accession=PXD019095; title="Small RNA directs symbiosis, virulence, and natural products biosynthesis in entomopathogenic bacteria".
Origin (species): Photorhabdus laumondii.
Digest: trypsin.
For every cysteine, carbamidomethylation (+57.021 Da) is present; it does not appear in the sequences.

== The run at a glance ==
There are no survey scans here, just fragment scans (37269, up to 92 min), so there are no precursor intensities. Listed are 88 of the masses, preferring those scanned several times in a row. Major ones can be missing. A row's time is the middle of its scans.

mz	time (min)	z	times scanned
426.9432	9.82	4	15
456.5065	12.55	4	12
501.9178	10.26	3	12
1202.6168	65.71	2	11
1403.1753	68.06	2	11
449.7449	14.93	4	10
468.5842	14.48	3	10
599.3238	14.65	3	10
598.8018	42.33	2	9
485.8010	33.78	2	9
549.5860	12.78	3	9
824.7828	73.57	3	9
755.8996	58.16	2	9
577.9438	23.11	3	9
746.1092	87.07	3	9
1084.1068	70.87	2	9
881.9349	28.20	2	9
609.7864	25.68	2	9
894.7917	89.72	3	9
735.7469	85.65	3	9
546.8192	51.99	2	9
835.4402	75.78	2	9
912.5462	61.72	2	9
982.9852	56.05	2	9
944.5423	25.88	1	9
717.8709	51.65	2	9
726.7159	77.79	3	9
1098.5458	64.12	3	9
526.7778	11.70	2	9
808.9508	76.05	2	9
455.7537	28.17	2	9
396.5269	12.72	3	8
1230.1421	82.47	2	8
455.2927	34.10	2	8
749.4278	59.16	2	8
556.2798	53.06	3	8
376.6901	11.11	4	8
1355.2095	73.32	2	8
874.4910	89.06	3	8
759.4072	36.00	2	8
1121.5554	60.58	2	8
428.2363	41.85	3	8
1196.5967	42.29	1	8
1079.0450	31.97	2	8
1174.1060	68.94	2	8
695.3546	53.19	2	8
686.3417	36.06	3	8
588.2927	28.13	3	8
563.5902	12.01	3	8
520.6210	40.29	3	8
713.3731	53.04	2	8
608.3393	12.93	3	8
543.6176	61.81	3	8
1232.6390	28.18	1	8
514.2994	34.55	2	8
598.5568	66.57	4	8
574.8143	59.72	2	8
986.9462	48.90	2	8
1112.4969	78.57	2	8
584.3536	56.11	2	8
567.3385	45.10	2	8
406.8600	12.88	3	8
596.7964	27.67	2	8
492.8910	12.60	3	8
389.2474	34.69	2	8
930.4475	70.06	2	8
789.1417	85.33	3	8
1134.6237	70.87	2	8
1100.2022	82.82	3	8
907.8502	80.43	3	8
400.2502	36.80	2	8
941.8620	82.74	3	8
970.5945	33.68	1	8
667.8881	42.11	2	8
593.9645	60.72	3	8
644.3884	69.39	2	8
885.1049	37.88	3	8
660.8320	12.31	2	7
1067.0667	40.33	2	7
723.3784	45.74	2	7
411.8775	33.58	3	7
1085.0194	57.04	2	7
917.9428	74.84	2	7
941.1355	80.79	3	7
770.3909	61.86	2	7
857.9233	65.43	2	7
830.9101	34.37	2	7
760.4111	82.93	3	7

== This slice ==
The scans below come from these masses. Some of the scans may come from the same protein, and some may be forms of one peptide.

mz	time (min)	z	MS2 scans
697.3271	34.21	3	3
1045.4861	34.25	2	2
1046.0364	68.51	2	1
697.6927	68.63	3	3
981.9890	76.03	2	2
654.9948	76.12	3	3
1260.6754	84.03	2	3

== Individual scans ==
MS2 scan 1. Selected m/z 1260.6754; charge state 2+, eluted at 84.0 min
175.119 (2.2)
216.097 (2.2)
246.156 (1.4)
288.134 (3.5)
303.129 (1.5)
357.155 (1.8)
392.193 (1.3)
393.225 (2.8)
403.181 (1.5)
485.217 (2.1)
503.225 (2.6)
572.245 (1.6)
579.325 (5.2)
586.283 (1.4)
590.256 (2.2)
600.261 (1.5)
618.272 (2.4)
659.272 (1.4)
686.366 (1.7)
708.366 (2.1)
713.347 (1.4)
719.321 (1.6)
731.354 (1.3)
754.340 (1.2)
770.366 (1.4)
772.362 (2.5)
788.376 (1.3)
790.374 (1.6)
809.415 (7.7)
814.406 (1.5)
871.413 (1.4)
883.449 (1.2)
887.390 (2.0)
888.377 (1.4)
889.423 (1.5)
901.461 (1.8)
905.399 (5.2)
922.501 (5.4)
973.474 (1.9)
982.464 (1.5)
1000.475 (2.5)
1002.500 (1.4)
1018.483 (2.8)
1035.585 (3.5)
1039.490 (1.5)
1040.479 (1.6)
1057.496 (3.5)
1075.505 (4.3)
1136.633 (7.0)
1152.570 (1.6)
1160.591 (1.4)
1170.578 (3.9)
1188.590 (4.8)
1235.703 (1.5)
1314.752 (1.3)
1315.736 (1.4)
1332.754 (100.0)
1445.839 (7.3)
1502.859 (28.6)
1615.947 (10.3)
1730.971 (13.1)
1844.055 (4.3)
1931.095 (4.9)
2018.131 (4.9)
Peptide call: WTSQSSLDLGIPVTLITESVFAR
Confidence in the match: 0.99
Source protein: 6-phosphogluconate dehydrogenase, decarboxylating (gndA, A0A6L9JIG6)
Peaks accounted for: 175.119 y(1) | 216.097 internal SQ | 246.156 y(2) | 288.134 b(2) | 303.129 internal SQS | 357.155 b(3)-H2O | 393.225 y(3) | 403.181 internal SSLD | 485.217 b(4)-H2O | 503.225 b(4) | 572.245 b(5)-H2O | 579.325 y(5) | 590.256 b(5) | 708.366 y(6) | 772.362 b(7)-H2O | 790.374 b(7) | 809.415 y(7) | 887.390 b(8)-H2O | 888.377 b(8)-NH3 | 905.399 b(8) | 922.501 y(8) | 1000.475 b(9)-H2O | 1018.483 b(9) | 1035.585 y(9) | 1057.496 b(10)-H2O | 1075.505 b(10) | 1136.633 y(10) | 1160.591 a(11) | 1170.578 b(11)-H2O | 1188.590 b(11) | 1235.703 y(11) | 1314.752 y(12)-H2O | 1315.736 y(12)-NH3 | 1332.754 y(12) | 1445.839 y(13) | 1502.859 y(14) | 1615.947 y(15) | 1730.971 y(16) | 1844.055 y(17) | 1931.095 y(18) | 2018.131 y(19)

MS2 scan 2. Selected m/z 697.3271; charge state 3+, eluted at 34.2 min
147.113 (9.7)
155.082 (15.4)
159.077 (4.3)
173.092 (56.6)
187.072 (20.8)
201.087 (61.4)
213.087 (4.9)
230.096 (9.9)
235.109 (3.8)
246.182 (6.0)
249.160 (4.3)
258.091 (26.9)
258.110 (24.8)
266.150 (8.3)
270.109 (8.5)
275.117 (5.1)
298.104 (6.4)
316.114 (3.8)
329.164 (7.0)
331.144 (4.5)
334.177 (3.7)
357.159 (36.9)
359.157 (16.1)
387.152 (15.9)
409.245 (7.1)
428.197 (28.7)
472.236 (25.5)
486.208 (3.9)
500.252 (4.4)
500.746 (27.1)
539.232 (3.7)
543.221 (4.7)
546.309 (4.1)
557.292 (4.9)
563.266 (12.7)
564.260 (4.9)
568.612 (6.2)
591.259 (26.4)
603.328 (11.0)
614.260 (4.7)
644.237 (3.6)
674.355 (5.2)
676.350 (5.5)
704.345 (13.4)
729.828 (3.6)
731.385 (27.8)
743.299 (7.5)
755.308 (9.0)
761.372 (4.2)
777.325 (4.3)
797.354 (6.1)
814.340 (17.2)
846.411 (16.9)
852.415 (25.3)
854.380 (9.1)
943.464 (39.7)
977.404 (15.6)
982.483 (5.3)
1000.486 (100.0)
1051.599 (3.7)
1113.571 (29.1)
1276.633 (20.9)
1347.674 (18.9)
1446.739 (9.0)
Peptide call: AEGEPCVAYIGPDGAGHYVK
Confidence in the match: 0.99
Source protein: 6-phosphogluconate dehydrogenase, decarboxylating (gndA, A0A6L9JIG6)
Peaks accounted for: 147.113 y(1) | 155.082 internal GP | 159.077 internal EG-CO | 173.092 a(2) | 187.072 internal EG | 201.087 b(2) | 213.087 internal PD | 230.096 internal PC-CO | 235.109 internal AY | 246.182 y(2) | 258.091 internal PC | 258.110 b(3) | 270.109 internal GPD | 298.104 internal EGE-H2O | 316.114 internal EGE | 331.144 internal CVA | 334.177 internal VAY | 357.159 internal PCV | 359.157 a(4) | 387.152 b(4) | 409.245 y(3) | 428.197 internal PCVA | 472.236 y(9)²⁺ | 486.208 internal EPCV | 500.746 y(10)²⁺ | 546.309 y(4) | 557.292 y(11)²⁺ | 591.259 internal PCVAY | 603.328 y(5) | 644.237 b(6) | 704.345 internal PCVAYI | 731.385 y(7) | 743.299 b(7) | 814.340 b(8) | 846.411 y(8) | 852.415 y(16)²⁺ | 943.464 y(9) | 977.404 b(9) | 982.483 y(10)-H2O | 1000.486 y(10) | 1113.571 y(11) | 1276.633 y(12) | 1347.674 y(13) | 1446.739 y(14)

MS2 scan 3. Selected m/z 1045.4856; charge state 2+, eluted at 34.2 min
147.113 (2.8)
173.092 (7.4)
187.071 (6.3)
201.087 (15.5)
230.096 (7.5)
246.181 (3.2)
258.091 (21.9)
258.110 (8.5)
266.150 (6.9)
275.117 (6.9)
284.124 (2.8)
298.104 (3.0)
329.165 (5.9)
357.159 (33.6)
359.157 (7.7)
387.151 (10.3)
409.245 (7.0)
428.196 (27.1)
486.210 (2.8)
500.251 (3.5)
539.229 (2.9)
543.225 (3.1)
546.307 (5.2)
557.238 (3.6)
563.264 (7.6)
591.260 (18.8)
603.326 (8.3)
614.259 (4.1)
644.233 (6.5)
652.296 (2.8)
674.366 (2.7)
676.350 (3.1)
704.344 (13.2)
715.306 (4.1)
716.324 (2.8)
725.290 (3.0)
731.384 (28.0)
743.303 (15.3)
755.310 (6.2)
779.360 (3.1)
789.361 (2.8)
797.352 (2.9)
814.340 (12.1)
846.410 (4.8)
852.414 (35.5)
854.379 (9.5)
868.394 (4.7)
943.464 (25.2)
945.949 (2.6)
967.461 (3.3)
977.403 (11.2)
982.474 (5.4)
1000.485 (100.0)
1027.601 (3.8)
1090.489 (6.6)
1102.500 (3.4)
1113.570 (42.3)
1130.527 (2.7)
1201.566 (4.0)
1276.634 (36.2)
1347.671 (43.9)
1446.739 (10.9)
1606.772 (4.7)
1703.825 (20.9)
Same neutral mass as scan 2, in a different charge state and at about the same time. Recurring here: that scan's y(8), y(9), y(10), y(11), y(12), y(13), y(14) and y(16)²⁺.
Peptide call: AEGEPCVAYIGPDGAGHYVK
Confidence in the match: 0.99
Source protein: 6-phosphogluconate dehydrogenase, decarboxylating (gndA, A0A6L9JIG6)
Peaks accounted for: 147.113 y(1) | 173.092 a(2) | 187.071 internal EG | 201.087 b(2) | 230.096 internal PC-CO | 246.181 y(2) | 258.091 internal PC | 258.110 b(3) | 284.124 internal GEP | 357.159 internal PCV | 359.157 a(4) | 387.151 b(4) | 409.245 y(3) | 428.196 internal PCVA | 546.307 y(4) | 591.260 internal PCVAY | 603.326 y(5) | 644.233 b(6) | 674.366 y(6) | 704.344 internal PCVAYI | 715.306 a(7) | 725.290 b(7)-H2O | 731.384 y(7) | 743.303 b(7) | 814.340 b(8) | 846.410 y(8) | 852.414 y(16)²⁺ | 943.464 y(9) | 977.403 b(9) | 982.474 y(10)-H2O | 1000.485 y(10) | 1090.489 b(10) | 1113.570 y(11) | 1276.634 y(12) | 1347.671 y(13) | 1446.739 y(14) | 1606.772 y(15) | 1703.825 y(16)

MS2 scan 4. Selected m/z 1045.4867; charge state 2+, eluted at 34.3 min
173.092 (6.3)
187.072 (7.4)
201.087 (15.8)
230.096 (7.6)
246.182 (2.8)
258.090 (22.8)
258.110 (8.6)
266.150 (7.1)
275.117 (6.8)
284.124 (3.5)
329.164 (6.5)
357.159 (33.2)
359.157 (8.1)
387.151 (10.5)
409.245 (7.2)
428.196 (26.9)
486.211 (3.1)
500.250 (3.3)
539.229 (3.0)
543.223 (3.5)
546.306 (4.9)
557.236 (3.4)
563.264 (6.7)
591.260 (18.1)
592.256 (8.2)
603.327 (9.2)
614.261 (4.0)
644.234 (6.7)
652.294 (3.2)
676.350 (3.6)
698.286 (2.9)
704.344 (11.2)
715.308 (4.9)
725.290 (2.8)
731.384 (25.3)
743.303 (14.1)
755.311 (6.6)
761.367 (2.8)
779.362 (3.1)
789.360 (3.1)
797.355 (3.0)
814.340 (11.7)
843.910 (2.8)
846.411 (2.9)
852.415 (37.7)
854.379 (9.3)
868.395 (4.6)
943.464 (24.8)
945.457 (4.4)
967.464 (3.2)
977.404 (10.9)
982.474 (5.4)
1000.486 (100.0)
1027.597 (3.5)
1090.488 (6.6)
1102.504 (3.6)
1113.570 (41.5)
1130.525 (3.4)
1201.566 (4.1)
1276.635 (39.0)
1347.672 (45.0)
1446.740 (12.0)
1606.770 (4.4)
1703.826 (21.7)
Same neutral mass as scan 2, in a different charge state and at about the same time. The peaks in common include that scan's y(8), y(9), y(10), y(11), y(12), y(13), y(14) and y(16)²⁺.
Peptide call: AEGEPCVAYIGPDGAGHYVK
Confidence in the match: 0.99
Source protein: 6-phosphogluconate dehydrogenase, decarboxylating (gndA, A0A6L9JIG6)
Peaks accounted for: 173.092 a(2) | 187.072 internal EG | 201.087 b(2) | 230.096 internal PC-CO | 246.182 y(2) | 258.090 internal PC | 258.110 b(3) | 284.124 internal GEP | 357.159 internal PCV | 359.157 a(4) | 387.151 b(4) | 409.245 y(3) | 428.196 internal PCVA | 546.306 y(4) | 591.260 internal PCVAY | 592.256 internal PCVAY iso1 | 603.327 y(5) | 644.234 b(6) | 704.344 internal PCVAYI | 715.308 a(7) | 725.290 b(7)-H2O | 731.384 y(7) | 743.303 b(7) | 814.340 b(8) | 843.910 y(16)-NH3²⁺ | 846.411 y(8) | 852.415 y(16)²⁺ | 943.464 y(9) | 977.404 b(9) | 982.474 y(10)-H2O | 1000.486 y(10) | 1090.488 b(10) | 1113.570 y(11) | 1276.635 y(12) | 1347.672 y(13) | 1446.740 y(14) | 1606.770 y(15) | 1703.826 y(16)

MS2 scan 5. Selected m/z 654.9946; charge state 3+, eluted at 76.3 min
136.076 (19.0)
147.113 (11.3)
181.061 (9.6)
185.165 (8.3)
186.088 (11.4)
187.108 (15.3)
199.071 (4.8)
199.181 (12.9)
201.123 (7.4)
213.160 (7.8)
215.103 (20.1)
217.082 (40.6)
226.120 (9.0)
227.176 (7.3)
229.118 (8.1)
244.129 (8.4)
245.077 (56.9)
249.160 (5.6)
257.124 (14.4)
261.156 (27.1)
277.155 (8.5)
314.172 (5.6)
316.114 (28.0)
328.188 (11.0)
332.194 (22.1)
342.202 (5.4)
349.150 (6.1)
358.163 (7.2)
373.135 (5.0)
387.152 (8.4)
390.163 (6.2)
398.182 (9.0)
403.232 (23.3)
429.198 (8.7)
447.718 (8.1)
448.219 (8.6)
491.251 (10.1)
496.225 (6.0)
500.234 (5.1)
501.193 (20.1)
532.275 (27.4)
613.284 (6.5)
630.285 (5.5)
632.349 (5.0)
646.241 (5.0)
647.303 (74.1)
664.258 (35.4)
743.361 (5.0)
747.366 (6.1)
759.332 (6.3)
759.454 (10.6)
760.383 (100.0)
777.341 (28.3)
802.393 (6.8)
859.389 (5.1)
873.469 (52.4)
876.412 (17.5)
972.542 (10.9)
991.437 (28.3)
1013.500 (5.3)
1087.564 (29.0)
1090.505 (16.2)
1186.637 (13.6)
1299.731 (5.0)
Peptide call: DEAGQYLVDVILDEAANK
Confidence in the match: 0.99
Source protein: 6-phosphogluconate dehydrogenase, decarboxylating (gndA, A0A6L9JIG6)
Peaks accounted for: 136.076 Y immonium | 147.113 y(1) | 185.165 internal LV-CO | 186.088 internal GQ | 187.108 internal VD-CO | 199.181 internal IL-CO | 201.123 internal LD-CO | 213.160 internal LV | 215.103 internal VD | 217.082 a(2) | 227.176 internal IL | 229.118 internal LD | 244.129 y(2)-NH3 | 245.077 b(2) | 249.160 internal YL-CO | 257.124 internal AGQ | 261.156 y(2) | 277.155 internal YL | 314.172 internal VDV | 316.114 b(3) | 328.188 internal LVD | 332.194 y(3) | 342.202 internal ILD | 349.150 internal GQY | 358.163 internal LDE | 373.135 b(4) | 387.152 internal DEAA | 403.232 y(4) | 429.198 internal LDEA | 491.251 internal YLVD | 501.193 b(5) | 532.275 y(5) | 646.241 b(6)-H2O | 647.303 y(6) | 664.258 b(6) | 743.361 y(7)-NH3 | 759.332 b(7)-H2O | 760.383 y(7) | 777.341 b(7) | 859.389 b(8)-NH3 | 873.469 y(8) | 876.412 b(8) | 972.542 y(9) | 991.437 b(9) | 1087.564 y(10) | 1090.505 b(10) | 1186.637 y(11) | 1299.731 y(12)

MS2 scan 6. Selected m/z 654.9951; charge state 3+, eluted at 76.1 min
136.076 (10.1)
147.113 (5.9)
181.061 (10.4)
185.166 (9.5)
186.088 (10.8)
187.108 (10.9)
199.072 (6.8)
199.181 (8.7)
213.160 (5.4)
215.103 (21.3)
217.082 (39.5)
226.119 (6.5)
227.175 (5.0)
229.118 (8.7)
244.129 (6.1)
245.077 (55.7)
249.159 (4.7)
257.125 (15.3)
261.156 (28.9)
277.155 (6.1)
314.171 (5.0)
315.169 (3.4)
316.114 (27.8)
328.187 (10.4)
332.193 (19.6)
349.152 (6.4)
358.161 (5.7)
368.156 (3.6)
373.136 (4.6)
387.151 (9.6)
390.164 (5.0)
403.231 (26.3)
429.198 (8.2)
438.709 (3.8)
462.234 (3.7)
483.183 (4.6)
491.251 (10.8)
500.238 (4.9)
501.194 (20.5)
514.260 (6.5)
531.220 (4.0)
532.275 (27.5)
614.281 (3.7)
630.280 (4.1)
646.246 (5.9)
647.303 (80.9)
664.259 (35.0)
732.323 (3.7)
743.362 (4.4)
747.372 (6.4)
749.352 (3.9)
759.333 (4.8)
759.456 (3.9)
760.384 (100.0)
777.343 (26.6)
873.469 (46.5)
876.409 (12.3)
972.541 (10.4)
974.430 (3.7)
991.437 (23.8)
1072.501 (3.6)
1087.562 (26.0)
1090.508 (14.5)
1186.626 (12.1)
Same precursor as scan 5 and at about the same time. The peaks in common include scan 5's y(4), y(5), y(6), y(7), y(8), y(9), y(10) and y(11).
Peptide call: DEAGQYLVDVILDEAANK
Confidence in the match: 0.99
Source protein: 6-phosphogluconate dehydrogenase, decarboxylating (gndA, A0A6L9JIG6)
Peaks accounted for: 136.076 Y immonium | 147.113 y(1) | 185.166 internal LV-CO | 186.088 internal GQ | 187.108 internal VD-CO | 199.181 internal IL-CO | 213.160 internal LV | 215.103 internal VD | 217.082 a(2) | 227.175 internal IL | 229.118 internal LD | 244.129 y(2)-NH3 | 245.077 b(2) | 249.159 internal YL-CO | 257.125 internal AGQ | 261.156 y(2) | 277.155 internal YL | 314.171 internal VDV | 315.169 y(3)-NH3 | 316.114 b(3) | 328.187 internal LVD | 332.193 y(3) | 349.152 internal GQY | 358.161 internal LDE | 373.136 b(4) | 387.151 internal DEAA | 403.231 y(4) | 429.198 internal LDEA | 462.234 internal GQYL | 483.183 b(5)-H2O | 491.251 internal YLVD | 501.194 b(5) | 514.260 y(5)-H2O | 532.275 y(5) | 630.280 y(6)-NH3 | 646.246 b(6)-H2O | 647.303 y(6) | 664.259 b(6) | 743.362 y(7)-NH3 | 749.352 a(7) | 759.333 b(7)-H2O | 760.384 y(7) | 777.343 b(7) | 873.469 y(8) | 876.409 b(8) | 972.541 y(9) | 991.437 b(9) | 1072.501 b(10)-H2O | 1087.562 y(10) | 1090.508 b(10) | 1186.626 y(11)

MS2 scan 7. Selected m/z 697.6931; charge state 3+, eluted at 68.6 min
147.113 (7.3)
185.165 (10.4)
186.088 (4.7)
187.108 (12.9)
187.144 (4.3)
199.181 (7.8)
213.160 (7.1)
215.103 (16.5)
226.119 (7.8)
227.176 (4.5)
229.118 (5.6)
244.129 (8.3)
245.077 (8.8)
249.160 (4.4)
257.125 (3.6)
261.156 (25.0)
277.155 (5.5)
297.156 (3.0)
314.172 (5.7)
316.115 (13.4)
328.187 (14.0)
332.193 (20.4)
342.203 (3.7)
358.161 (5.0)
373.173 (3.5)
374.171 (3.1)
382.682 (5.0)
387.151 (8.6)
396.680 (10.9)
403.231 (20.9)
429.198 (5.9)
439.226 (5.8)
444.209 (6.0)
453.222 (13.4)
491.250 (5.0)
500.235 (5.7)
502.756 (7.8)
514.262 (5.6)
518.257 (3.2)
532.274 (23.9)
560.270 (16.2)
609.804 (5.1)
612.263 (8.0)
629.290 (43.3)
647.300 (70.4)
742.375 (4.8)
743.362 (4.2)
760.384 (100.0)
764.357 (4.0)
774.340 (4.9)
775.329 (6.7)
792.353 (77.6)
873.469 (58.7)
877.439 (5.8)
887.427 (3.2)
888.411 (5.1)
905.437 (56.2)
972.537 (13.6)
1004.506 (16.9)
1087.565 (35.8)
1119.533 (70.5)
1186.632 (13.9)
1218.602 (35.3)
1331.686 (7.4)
Against scan 6, this peptide measures about 128.09 Da heavier. Shared peaks include that scan's y(4), y(5), y(6), y(7), y(8), y(9), y(10) and y(11). Shifted by that mass: that scan's b(2) to 373.173 (b(3) here), b(3) to 444.209 (b(4) here), b(5) to 629.290 (b(6) here), b(6) to 792.353 (b(7) here), b(7) to 905.437 (b(8) here).
Peptide call: KDEAGQYLVDVILDEAANK
Confidence in the match: 0.99
Source protein: 6-phosphogluconate dehydrogenase, decarboxylating (gndA, A0A6L9JIG6)
Peaks accounted for: 147.113 y(1) | 185.165 internal LV-CO | 186.088 internal GQ | 187.108 internal VD-CO | 199.181 internal IL-CO | 213.160 internal LV | 215.103 internal VD | 226.119 b(2)-H2O | 227.176 internal IL | 229.118 internal LD | 244.129 b(2) | 245.077 internal DE | 249.160 internal YL-CO | 257.125 internal AGQ | 261.156 y(2) | 277.155 internal YL | 314.172 internal VDV | 316.115 internal DEA | 328.187 internal LVD | 332.193 y(3) | 342.203 internal ILD | 358.161 internal LDE | 373.173 b(3) | 387.151 internal DEAA | 396.680 b(7)²⁺ | 403.231 y(4) | 429.198 internal LDEA | 444.209 b(4) | 453.222 b(8)²⁺ | 491.250 internal YLVD | 502.756 b(9)²⁺ | 514.262 y(5)-H2O | 532.274 y(5) | 560.270 b(10)²⁺ | 609.804 b(11)²⁺ | 612.263 b(6)-NH3 | 629.290 b(6) | 647.300 y(6) | 742.375 y(7)-H2O | 743.362 y(7)-NH3 | 760.384 y(7) | 764.357 a(7) | 774.340 b(7)-H2O | 775.329 b(7)-NH3 | 792.353 b(7) | 873.469 y(8) | 877.439 a(8) | 887.427 b(8)-H2O | 888.411 b(8)-NH3 | 905.437 b(8) | 972.537 y(9) | 1004.506 b(9) | 1087.565 y(10) | 1119.533 b(10) | 1186.632 y(11) | 1218.602 b(11) | 1331.686 b(12)

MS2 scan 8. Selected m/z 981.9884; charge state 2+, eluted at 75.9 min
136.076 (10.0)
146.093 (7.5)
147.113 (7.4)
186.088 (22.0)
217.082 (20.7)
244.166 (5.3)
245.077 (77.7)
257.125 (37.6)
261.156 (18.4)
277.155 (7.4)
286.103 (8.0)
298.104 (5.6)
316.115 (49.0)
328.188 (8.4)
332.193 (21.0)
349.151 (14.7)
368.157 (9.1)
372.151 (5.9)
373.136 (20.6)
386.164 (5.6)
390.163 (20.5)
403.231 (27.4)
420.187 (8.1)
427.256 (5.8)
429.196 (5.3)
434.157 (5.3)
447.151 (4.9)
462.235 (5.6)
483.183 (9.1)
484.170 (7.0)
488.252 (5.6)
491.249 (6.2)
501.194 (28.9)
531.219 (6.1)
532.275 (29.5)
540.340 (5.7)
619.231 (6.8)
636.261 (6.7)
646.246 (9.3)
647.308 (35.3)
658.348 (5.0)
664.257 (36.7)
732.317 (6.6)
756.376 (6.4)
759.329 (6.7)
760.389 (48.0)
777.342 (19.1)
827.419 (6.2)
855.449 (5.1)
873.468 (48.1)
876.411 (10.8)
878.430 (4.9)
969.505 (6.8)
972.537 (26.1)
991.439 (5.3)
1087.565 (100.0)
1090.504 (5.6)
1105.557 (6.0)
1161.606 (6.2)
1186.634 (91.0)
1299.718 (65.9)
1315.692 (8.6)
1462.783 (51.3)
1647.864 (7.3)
Same neutral mass as scan 5, in a different charge state and at about the same time. Recurring here: scan 5's y(4), y(5), y(7), y(8), y(9), y(10), y(11) and y(12).
Peptide call: DEAGQYLVDVILDEAANK
Confidence in the match: 0.99
Source protein: 6-phosphogluconate dehydrogenase, decarboxylating (gndA, A0A6L9JIG6)
Peaks accounted for: 136.076 Y immonium | 147.113 y(1) | 186.088 internal GQ | 217.082 a(2) | 245.077 b(2) | 257.125 internal AGQ | 261.156 y(2) | 277.155 internal YL | 298.104 b(3)-H2O | 316.115 b(3) | 328.188 internal LVD | 332.193 y(3) | 349.151 internal GQY | 373.136 b(4) | 386.164 internal EAGQ | 403.231 y(4) | 420.187 internal AGQY | 427.256 internal LVDV | 429.196 internal LDEA | 462.235 internal GQYL | 483.183 b(5)-H2O | 484.170 b(5)-NH3 | 491.249 internal YLVD | 501.194 b(5) | 532.275 y(5) | 636.261 a(6) | 646.246 b(6)-H2O | 664.257 b(6) | 759.329 b(7)-H2O | 760.389 y(7) | 777.342 b(7) | 873.468 y(8) | 876.411 b(8) | 972.537 y(9) | 991.439 b(9) | 1087.565 y(10) | 1090.504 b(10) | 1186.634 y(11) | 1299.718 y(12) | 1462.783 y(13) | 1647.864 y(15)

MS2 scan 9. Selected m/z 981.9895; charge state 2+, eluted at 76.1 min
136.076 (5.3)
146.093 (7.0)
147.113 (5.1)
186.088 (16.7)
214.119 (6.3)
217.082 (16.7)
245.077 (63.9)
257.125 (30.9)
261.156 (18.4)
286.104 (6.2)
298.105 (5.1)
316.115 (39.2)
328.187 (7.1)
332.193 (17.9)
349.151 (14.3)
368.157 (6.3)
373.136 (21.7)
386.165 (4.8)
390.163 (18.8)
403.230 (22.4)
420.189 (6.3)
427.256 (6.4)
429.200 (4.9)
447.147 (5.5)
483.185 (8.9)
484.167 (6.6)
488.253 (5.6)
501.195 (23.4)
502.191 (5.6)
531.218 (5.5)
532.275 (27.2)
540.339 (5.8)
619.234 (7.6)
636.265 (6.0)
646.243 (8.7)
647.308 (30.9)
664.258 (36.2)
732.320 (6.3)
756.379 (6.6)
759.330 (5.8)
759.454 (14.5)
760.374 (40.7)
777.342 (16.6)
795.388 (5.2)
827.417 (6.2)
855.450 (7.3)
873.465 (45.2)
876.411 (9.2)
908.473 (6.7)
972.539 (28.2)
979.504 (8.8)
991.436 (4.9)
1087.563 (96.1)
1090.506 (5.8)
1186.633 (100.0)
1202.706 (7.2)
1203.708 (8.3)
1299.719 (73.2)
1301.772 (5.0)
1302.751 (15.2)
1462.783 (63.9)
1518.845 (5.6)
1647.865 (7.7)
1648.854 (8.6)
The same neutral mass as scan 6, at another charge and at about the same time. The peaks in common include scan 6's y(2), y(3), y(4), y(5), y(8), y(9), y(10) and y(11).
Peptide call: DEAGQYLVDVILDEAANK
Confidence in the match: 0.99
Source protein: 6-phosphogluconate dehydrogenase, decarboxylating (gndA, A0A6L9JIG6)
Peaks accounted for: 136.076 Y immonium | 147.113 y(1) | 186.088 internal GQ | 217.082 a(2) | 245.077 b(2) | 257.125 internal AGQ | 261.156 y(2) | 298.105 b(3)-H2O | 316.115 b(3) | 328.187 internal LVD | 332.193 y(3) | 349.151 internal GQY | 373.136 b(4) | 386.165 internal EAGQ | 403.230 y(4) | 420.189 internal AGQY | 427.256 internal LVDV | 429.200 internal LDEA | 483.185 b(5)-H2O | 484.167 b(5)-NH3 | 501.195 b(5) | 502.191 b(5) iso1 | 532.275 y(5) | 636.265 a(6) | 646.243 b(6)-H2O | 664.258 b(6) | 759.330 b(7)-H2O | 777.342 b(7) | 855.450 y(8)-H2O | 873.465 y(8) | 876.411 b(8) | 972.539 y(9) | 991.436 b(9) | 1087.563 y(10) | 1090.506 b(10) | 1186.633 y(11) | 1299.719 y(12) | 1462.783 y(13) | 1647.865 y(15) | 1648.854 y(15) iso1

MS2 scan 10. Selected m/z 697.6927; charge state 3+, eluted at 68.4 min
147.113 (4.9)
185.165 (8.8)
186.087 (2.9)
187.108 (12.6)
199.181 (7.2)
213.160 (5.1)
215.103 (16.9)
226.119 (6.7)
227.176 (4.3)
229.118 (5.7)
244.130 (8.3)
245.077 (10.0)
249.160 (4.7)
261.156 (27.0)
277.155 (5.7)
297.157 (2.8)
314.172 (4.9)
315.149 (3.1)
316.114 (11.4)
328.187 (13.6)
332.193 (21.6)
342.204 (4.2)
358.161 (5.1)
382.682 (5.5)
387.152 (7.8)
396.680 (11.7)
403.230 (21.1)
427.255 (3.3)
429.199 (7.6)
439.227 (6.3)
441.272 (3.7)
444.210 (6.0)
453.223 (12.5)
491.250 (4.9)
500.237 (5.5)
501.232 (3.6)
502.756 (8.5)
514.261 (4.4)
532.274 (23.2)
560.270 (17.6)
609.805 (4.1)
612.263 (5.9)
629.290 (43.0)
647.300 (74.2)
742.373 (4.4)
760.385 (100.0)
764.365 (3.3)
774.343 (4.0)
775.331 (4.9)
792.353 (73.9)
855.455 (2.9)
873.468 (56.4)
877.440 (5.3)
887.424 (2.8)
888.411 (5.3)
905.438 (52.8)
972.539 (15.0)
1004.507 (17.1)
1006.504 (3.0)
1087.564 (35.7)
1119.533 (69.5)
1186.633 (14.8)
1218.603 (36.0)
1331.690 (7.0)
The same precursor as scan 7 and at about the same time. The peaks in common include that scan's y(4), y(5), y(6), y(7), y(8), y(9), y(10) and y(11).
Peptide call: KDEAGQYLVDVILDEAANK
Confidence in the match: 0.99
Source protein: 6-phosphogluconate dehydrogenase, decarboxylating (gndA, A0A6L9JIG6)
Peaks accounted for: 147.113 y(1) | 185.165 internal LV-CO | 186.087 internal GQ | 187.108 internal VD-CO | 199.181 internal IL-CO | 213.160 internal LV | 215.103 internal VD | 226.119 b(2)-H2O | 227.176 internal IL | 229.118 internal LD | 244.130 b(2) | 245.077 internal DE | 249.160 internal YL-CO | 261.156 y(2) | 277.155 internal YL | 314.172 internal VDV | 315.149 b(6)²⁺ | 316.114 internal DEA | 328.187 internal LVD | 332.193 y(3) | 342.204 internal ILD | 358.161 internal LDE | 387.152 internal DEAA | 396.680 b(7)²⁺ | 403.230 y(4) | 427.255 internal LVDV | 429.199 internal LDEA | 441.272 internal DVIL | 444.210 b(4) | 453.223 b(8)²⁺ | 491.250 internal YLVD | 501.232 b(5) | 502.756 b(9)²⁺ | 514.261 y(5)-H2O | 532.274 y(5) | 560.270 b(10)²⁺ | 609.805 b(11)²⁺ | 612.263 b(6)-NH3 | 629.290 b(6) | 647.300 y(6) | 742.373 y(7)-H2O | 760.385 y(7) | 764.365 a(7) | 774.343 b(7)-H2O | 775.331 b(7)-NH3 | 792.353 b(7) | 855.455 y(8)-H2O | 873.468 y(8) | 877.440 a(8) | 887.424 b(8)-H2O | 888.411 b(8)-NH3 | 905.438 b(8) | 972.539 y(9) | 1004.507 b(9) | 1087.564 y(10) | 1119.533 b(10) | 1186.633 y(11) | 1218.603 b(11) | 1331.690 b(12)

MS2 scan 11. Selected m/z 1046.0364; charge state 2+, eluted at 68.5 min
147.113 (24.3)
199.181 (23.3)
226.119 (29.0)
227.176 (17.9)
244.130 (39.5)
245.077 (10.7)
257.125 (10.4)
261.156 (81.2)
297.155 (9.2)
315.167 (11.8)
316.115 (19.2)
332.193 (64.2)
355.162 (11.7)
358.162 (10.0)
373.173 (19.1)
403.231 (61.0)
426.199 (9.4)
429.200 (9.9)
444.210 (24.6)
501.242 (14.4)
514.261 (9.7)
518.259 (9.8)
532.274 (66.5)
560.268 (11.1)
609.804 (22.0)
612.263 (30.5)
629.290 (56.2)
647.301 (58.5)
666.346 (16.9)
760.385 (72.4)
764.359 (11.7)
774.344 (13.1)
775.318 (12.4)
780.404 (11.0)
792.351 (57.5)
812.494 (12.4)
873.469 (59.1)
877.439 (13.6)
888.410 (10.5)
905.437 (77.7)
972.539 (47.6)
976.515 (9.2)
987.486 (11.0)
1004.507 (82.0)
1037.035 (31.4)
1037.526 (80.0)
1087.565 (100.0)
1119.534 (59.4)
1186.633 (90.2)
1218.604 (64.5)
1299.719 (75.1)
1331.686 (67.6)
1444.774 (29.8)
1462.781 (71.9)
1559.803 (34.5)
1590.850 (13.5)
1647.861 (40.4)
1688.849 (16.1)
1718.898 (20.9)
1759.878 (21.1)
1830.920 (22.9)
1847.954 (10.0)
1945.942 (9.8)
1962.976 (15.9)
The same neutral mass as scan 7, in a different charge state and at about the same time. Recurring here: that scan's y(4), y(5), y(6), y(7), y(8), y(9), y(10) and y(11).
Peptide call: KDEAGQYLVDVILDEAANK
Confidence in the match: 0.99
Source protein: 6-phosphogluconate dehydrogenase, decarboxylating (gndA, A0A6L9JIG6)
Peaks accounted for: 147.113 y(1) | 199.181 internal IL-CO | 226.119 b(2)-H2O | 227.176 internal IL | 244.130 b(2) | 245.077 internal DE | 257.125 internal AGQ | 261.156 y(2) | 315.167 y(3)-NH3 | 316.115 internal DEA | 332.193 y(3) | 355.162 b(3)-H2O | 358.162 internal LDE | 373.173 b(3) | 403.231 y(4) | 426.199 b(4)-H2O | 429.200 internal LDEA | 444.210 b(4) | 514.261 y(5)-H2O | 532.274 y(5) | 560.268 b(10)²⁺ | 609.804 b(11)²⁺ | 612.263 b(6)-NH3 | 629.290 b(6) | 647.301 y(6) | 666.346 b(12)²⁺ | 760.385 y(7) | 764.359 a(7) | 774.344 b(7)-H2O | 780.404 b(14)²⁺ | 792.351 b(7) | 873.469 y(8) | 877.439 a(8) | 888.410 b(8)-NH3 | 905.437 b(8) | 972.539 y(9) | 976.515 a(9) | 987.486 b(9)-NH3 | 1004.507 b(9) | 1037.035 prec-H2O²⁺ | 1037.526 prec-NH3²⁺ | 1087.565 y(10) | 1119.534 b(10) | 1186.633 y(11) | 1218.604 b(11) | 1299.719 y(12) | 1331.686 b(12) | 1444.774 b(13) | 1462.781 y(13) | 1559.803 b(14) | 1590.850 y(14) | 1647.861 y(15) | 1688.849 b(15) | 1718.898 y(16) | 1759.878 b(16) | 1830.920 b(17) | 1847.954 y(17) | 1945.942 y(18)-NH3 | 1962.976 y(18)

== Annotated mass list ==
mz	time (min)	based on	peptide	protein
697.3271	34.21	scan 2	AEGEPCVAYIGPDGAGHYVK	gndA
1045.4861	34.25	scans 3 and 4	AEGEPCVAYIGPDGAGHYVK	gndA
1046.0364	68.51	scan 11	KDEAGQYLVDVILDEAANK	gndA
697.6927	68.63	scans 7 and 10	KDEAGQYLVDVILDEAANK	gndA
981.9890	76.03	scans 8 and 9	DEAGQYLVDVILDEAANK	gndA
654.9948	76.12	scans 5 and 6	DEAGQYLVDVILDEAANK	gndA
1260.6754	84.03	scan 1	WTSQSSLDLGIPVTLITESVFAR	gndA

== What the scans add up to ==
- Scans 1, 2, 3, 4, 5, 6, 7, 8, 9, 10 and 11: 4 peptides of 6-phosphogluconate dehydrogenase, decarboxylating (gndA, A0A6L9JIG6). These scans cover residues 163-182, 241-259 and 264-286 of its 468 residues.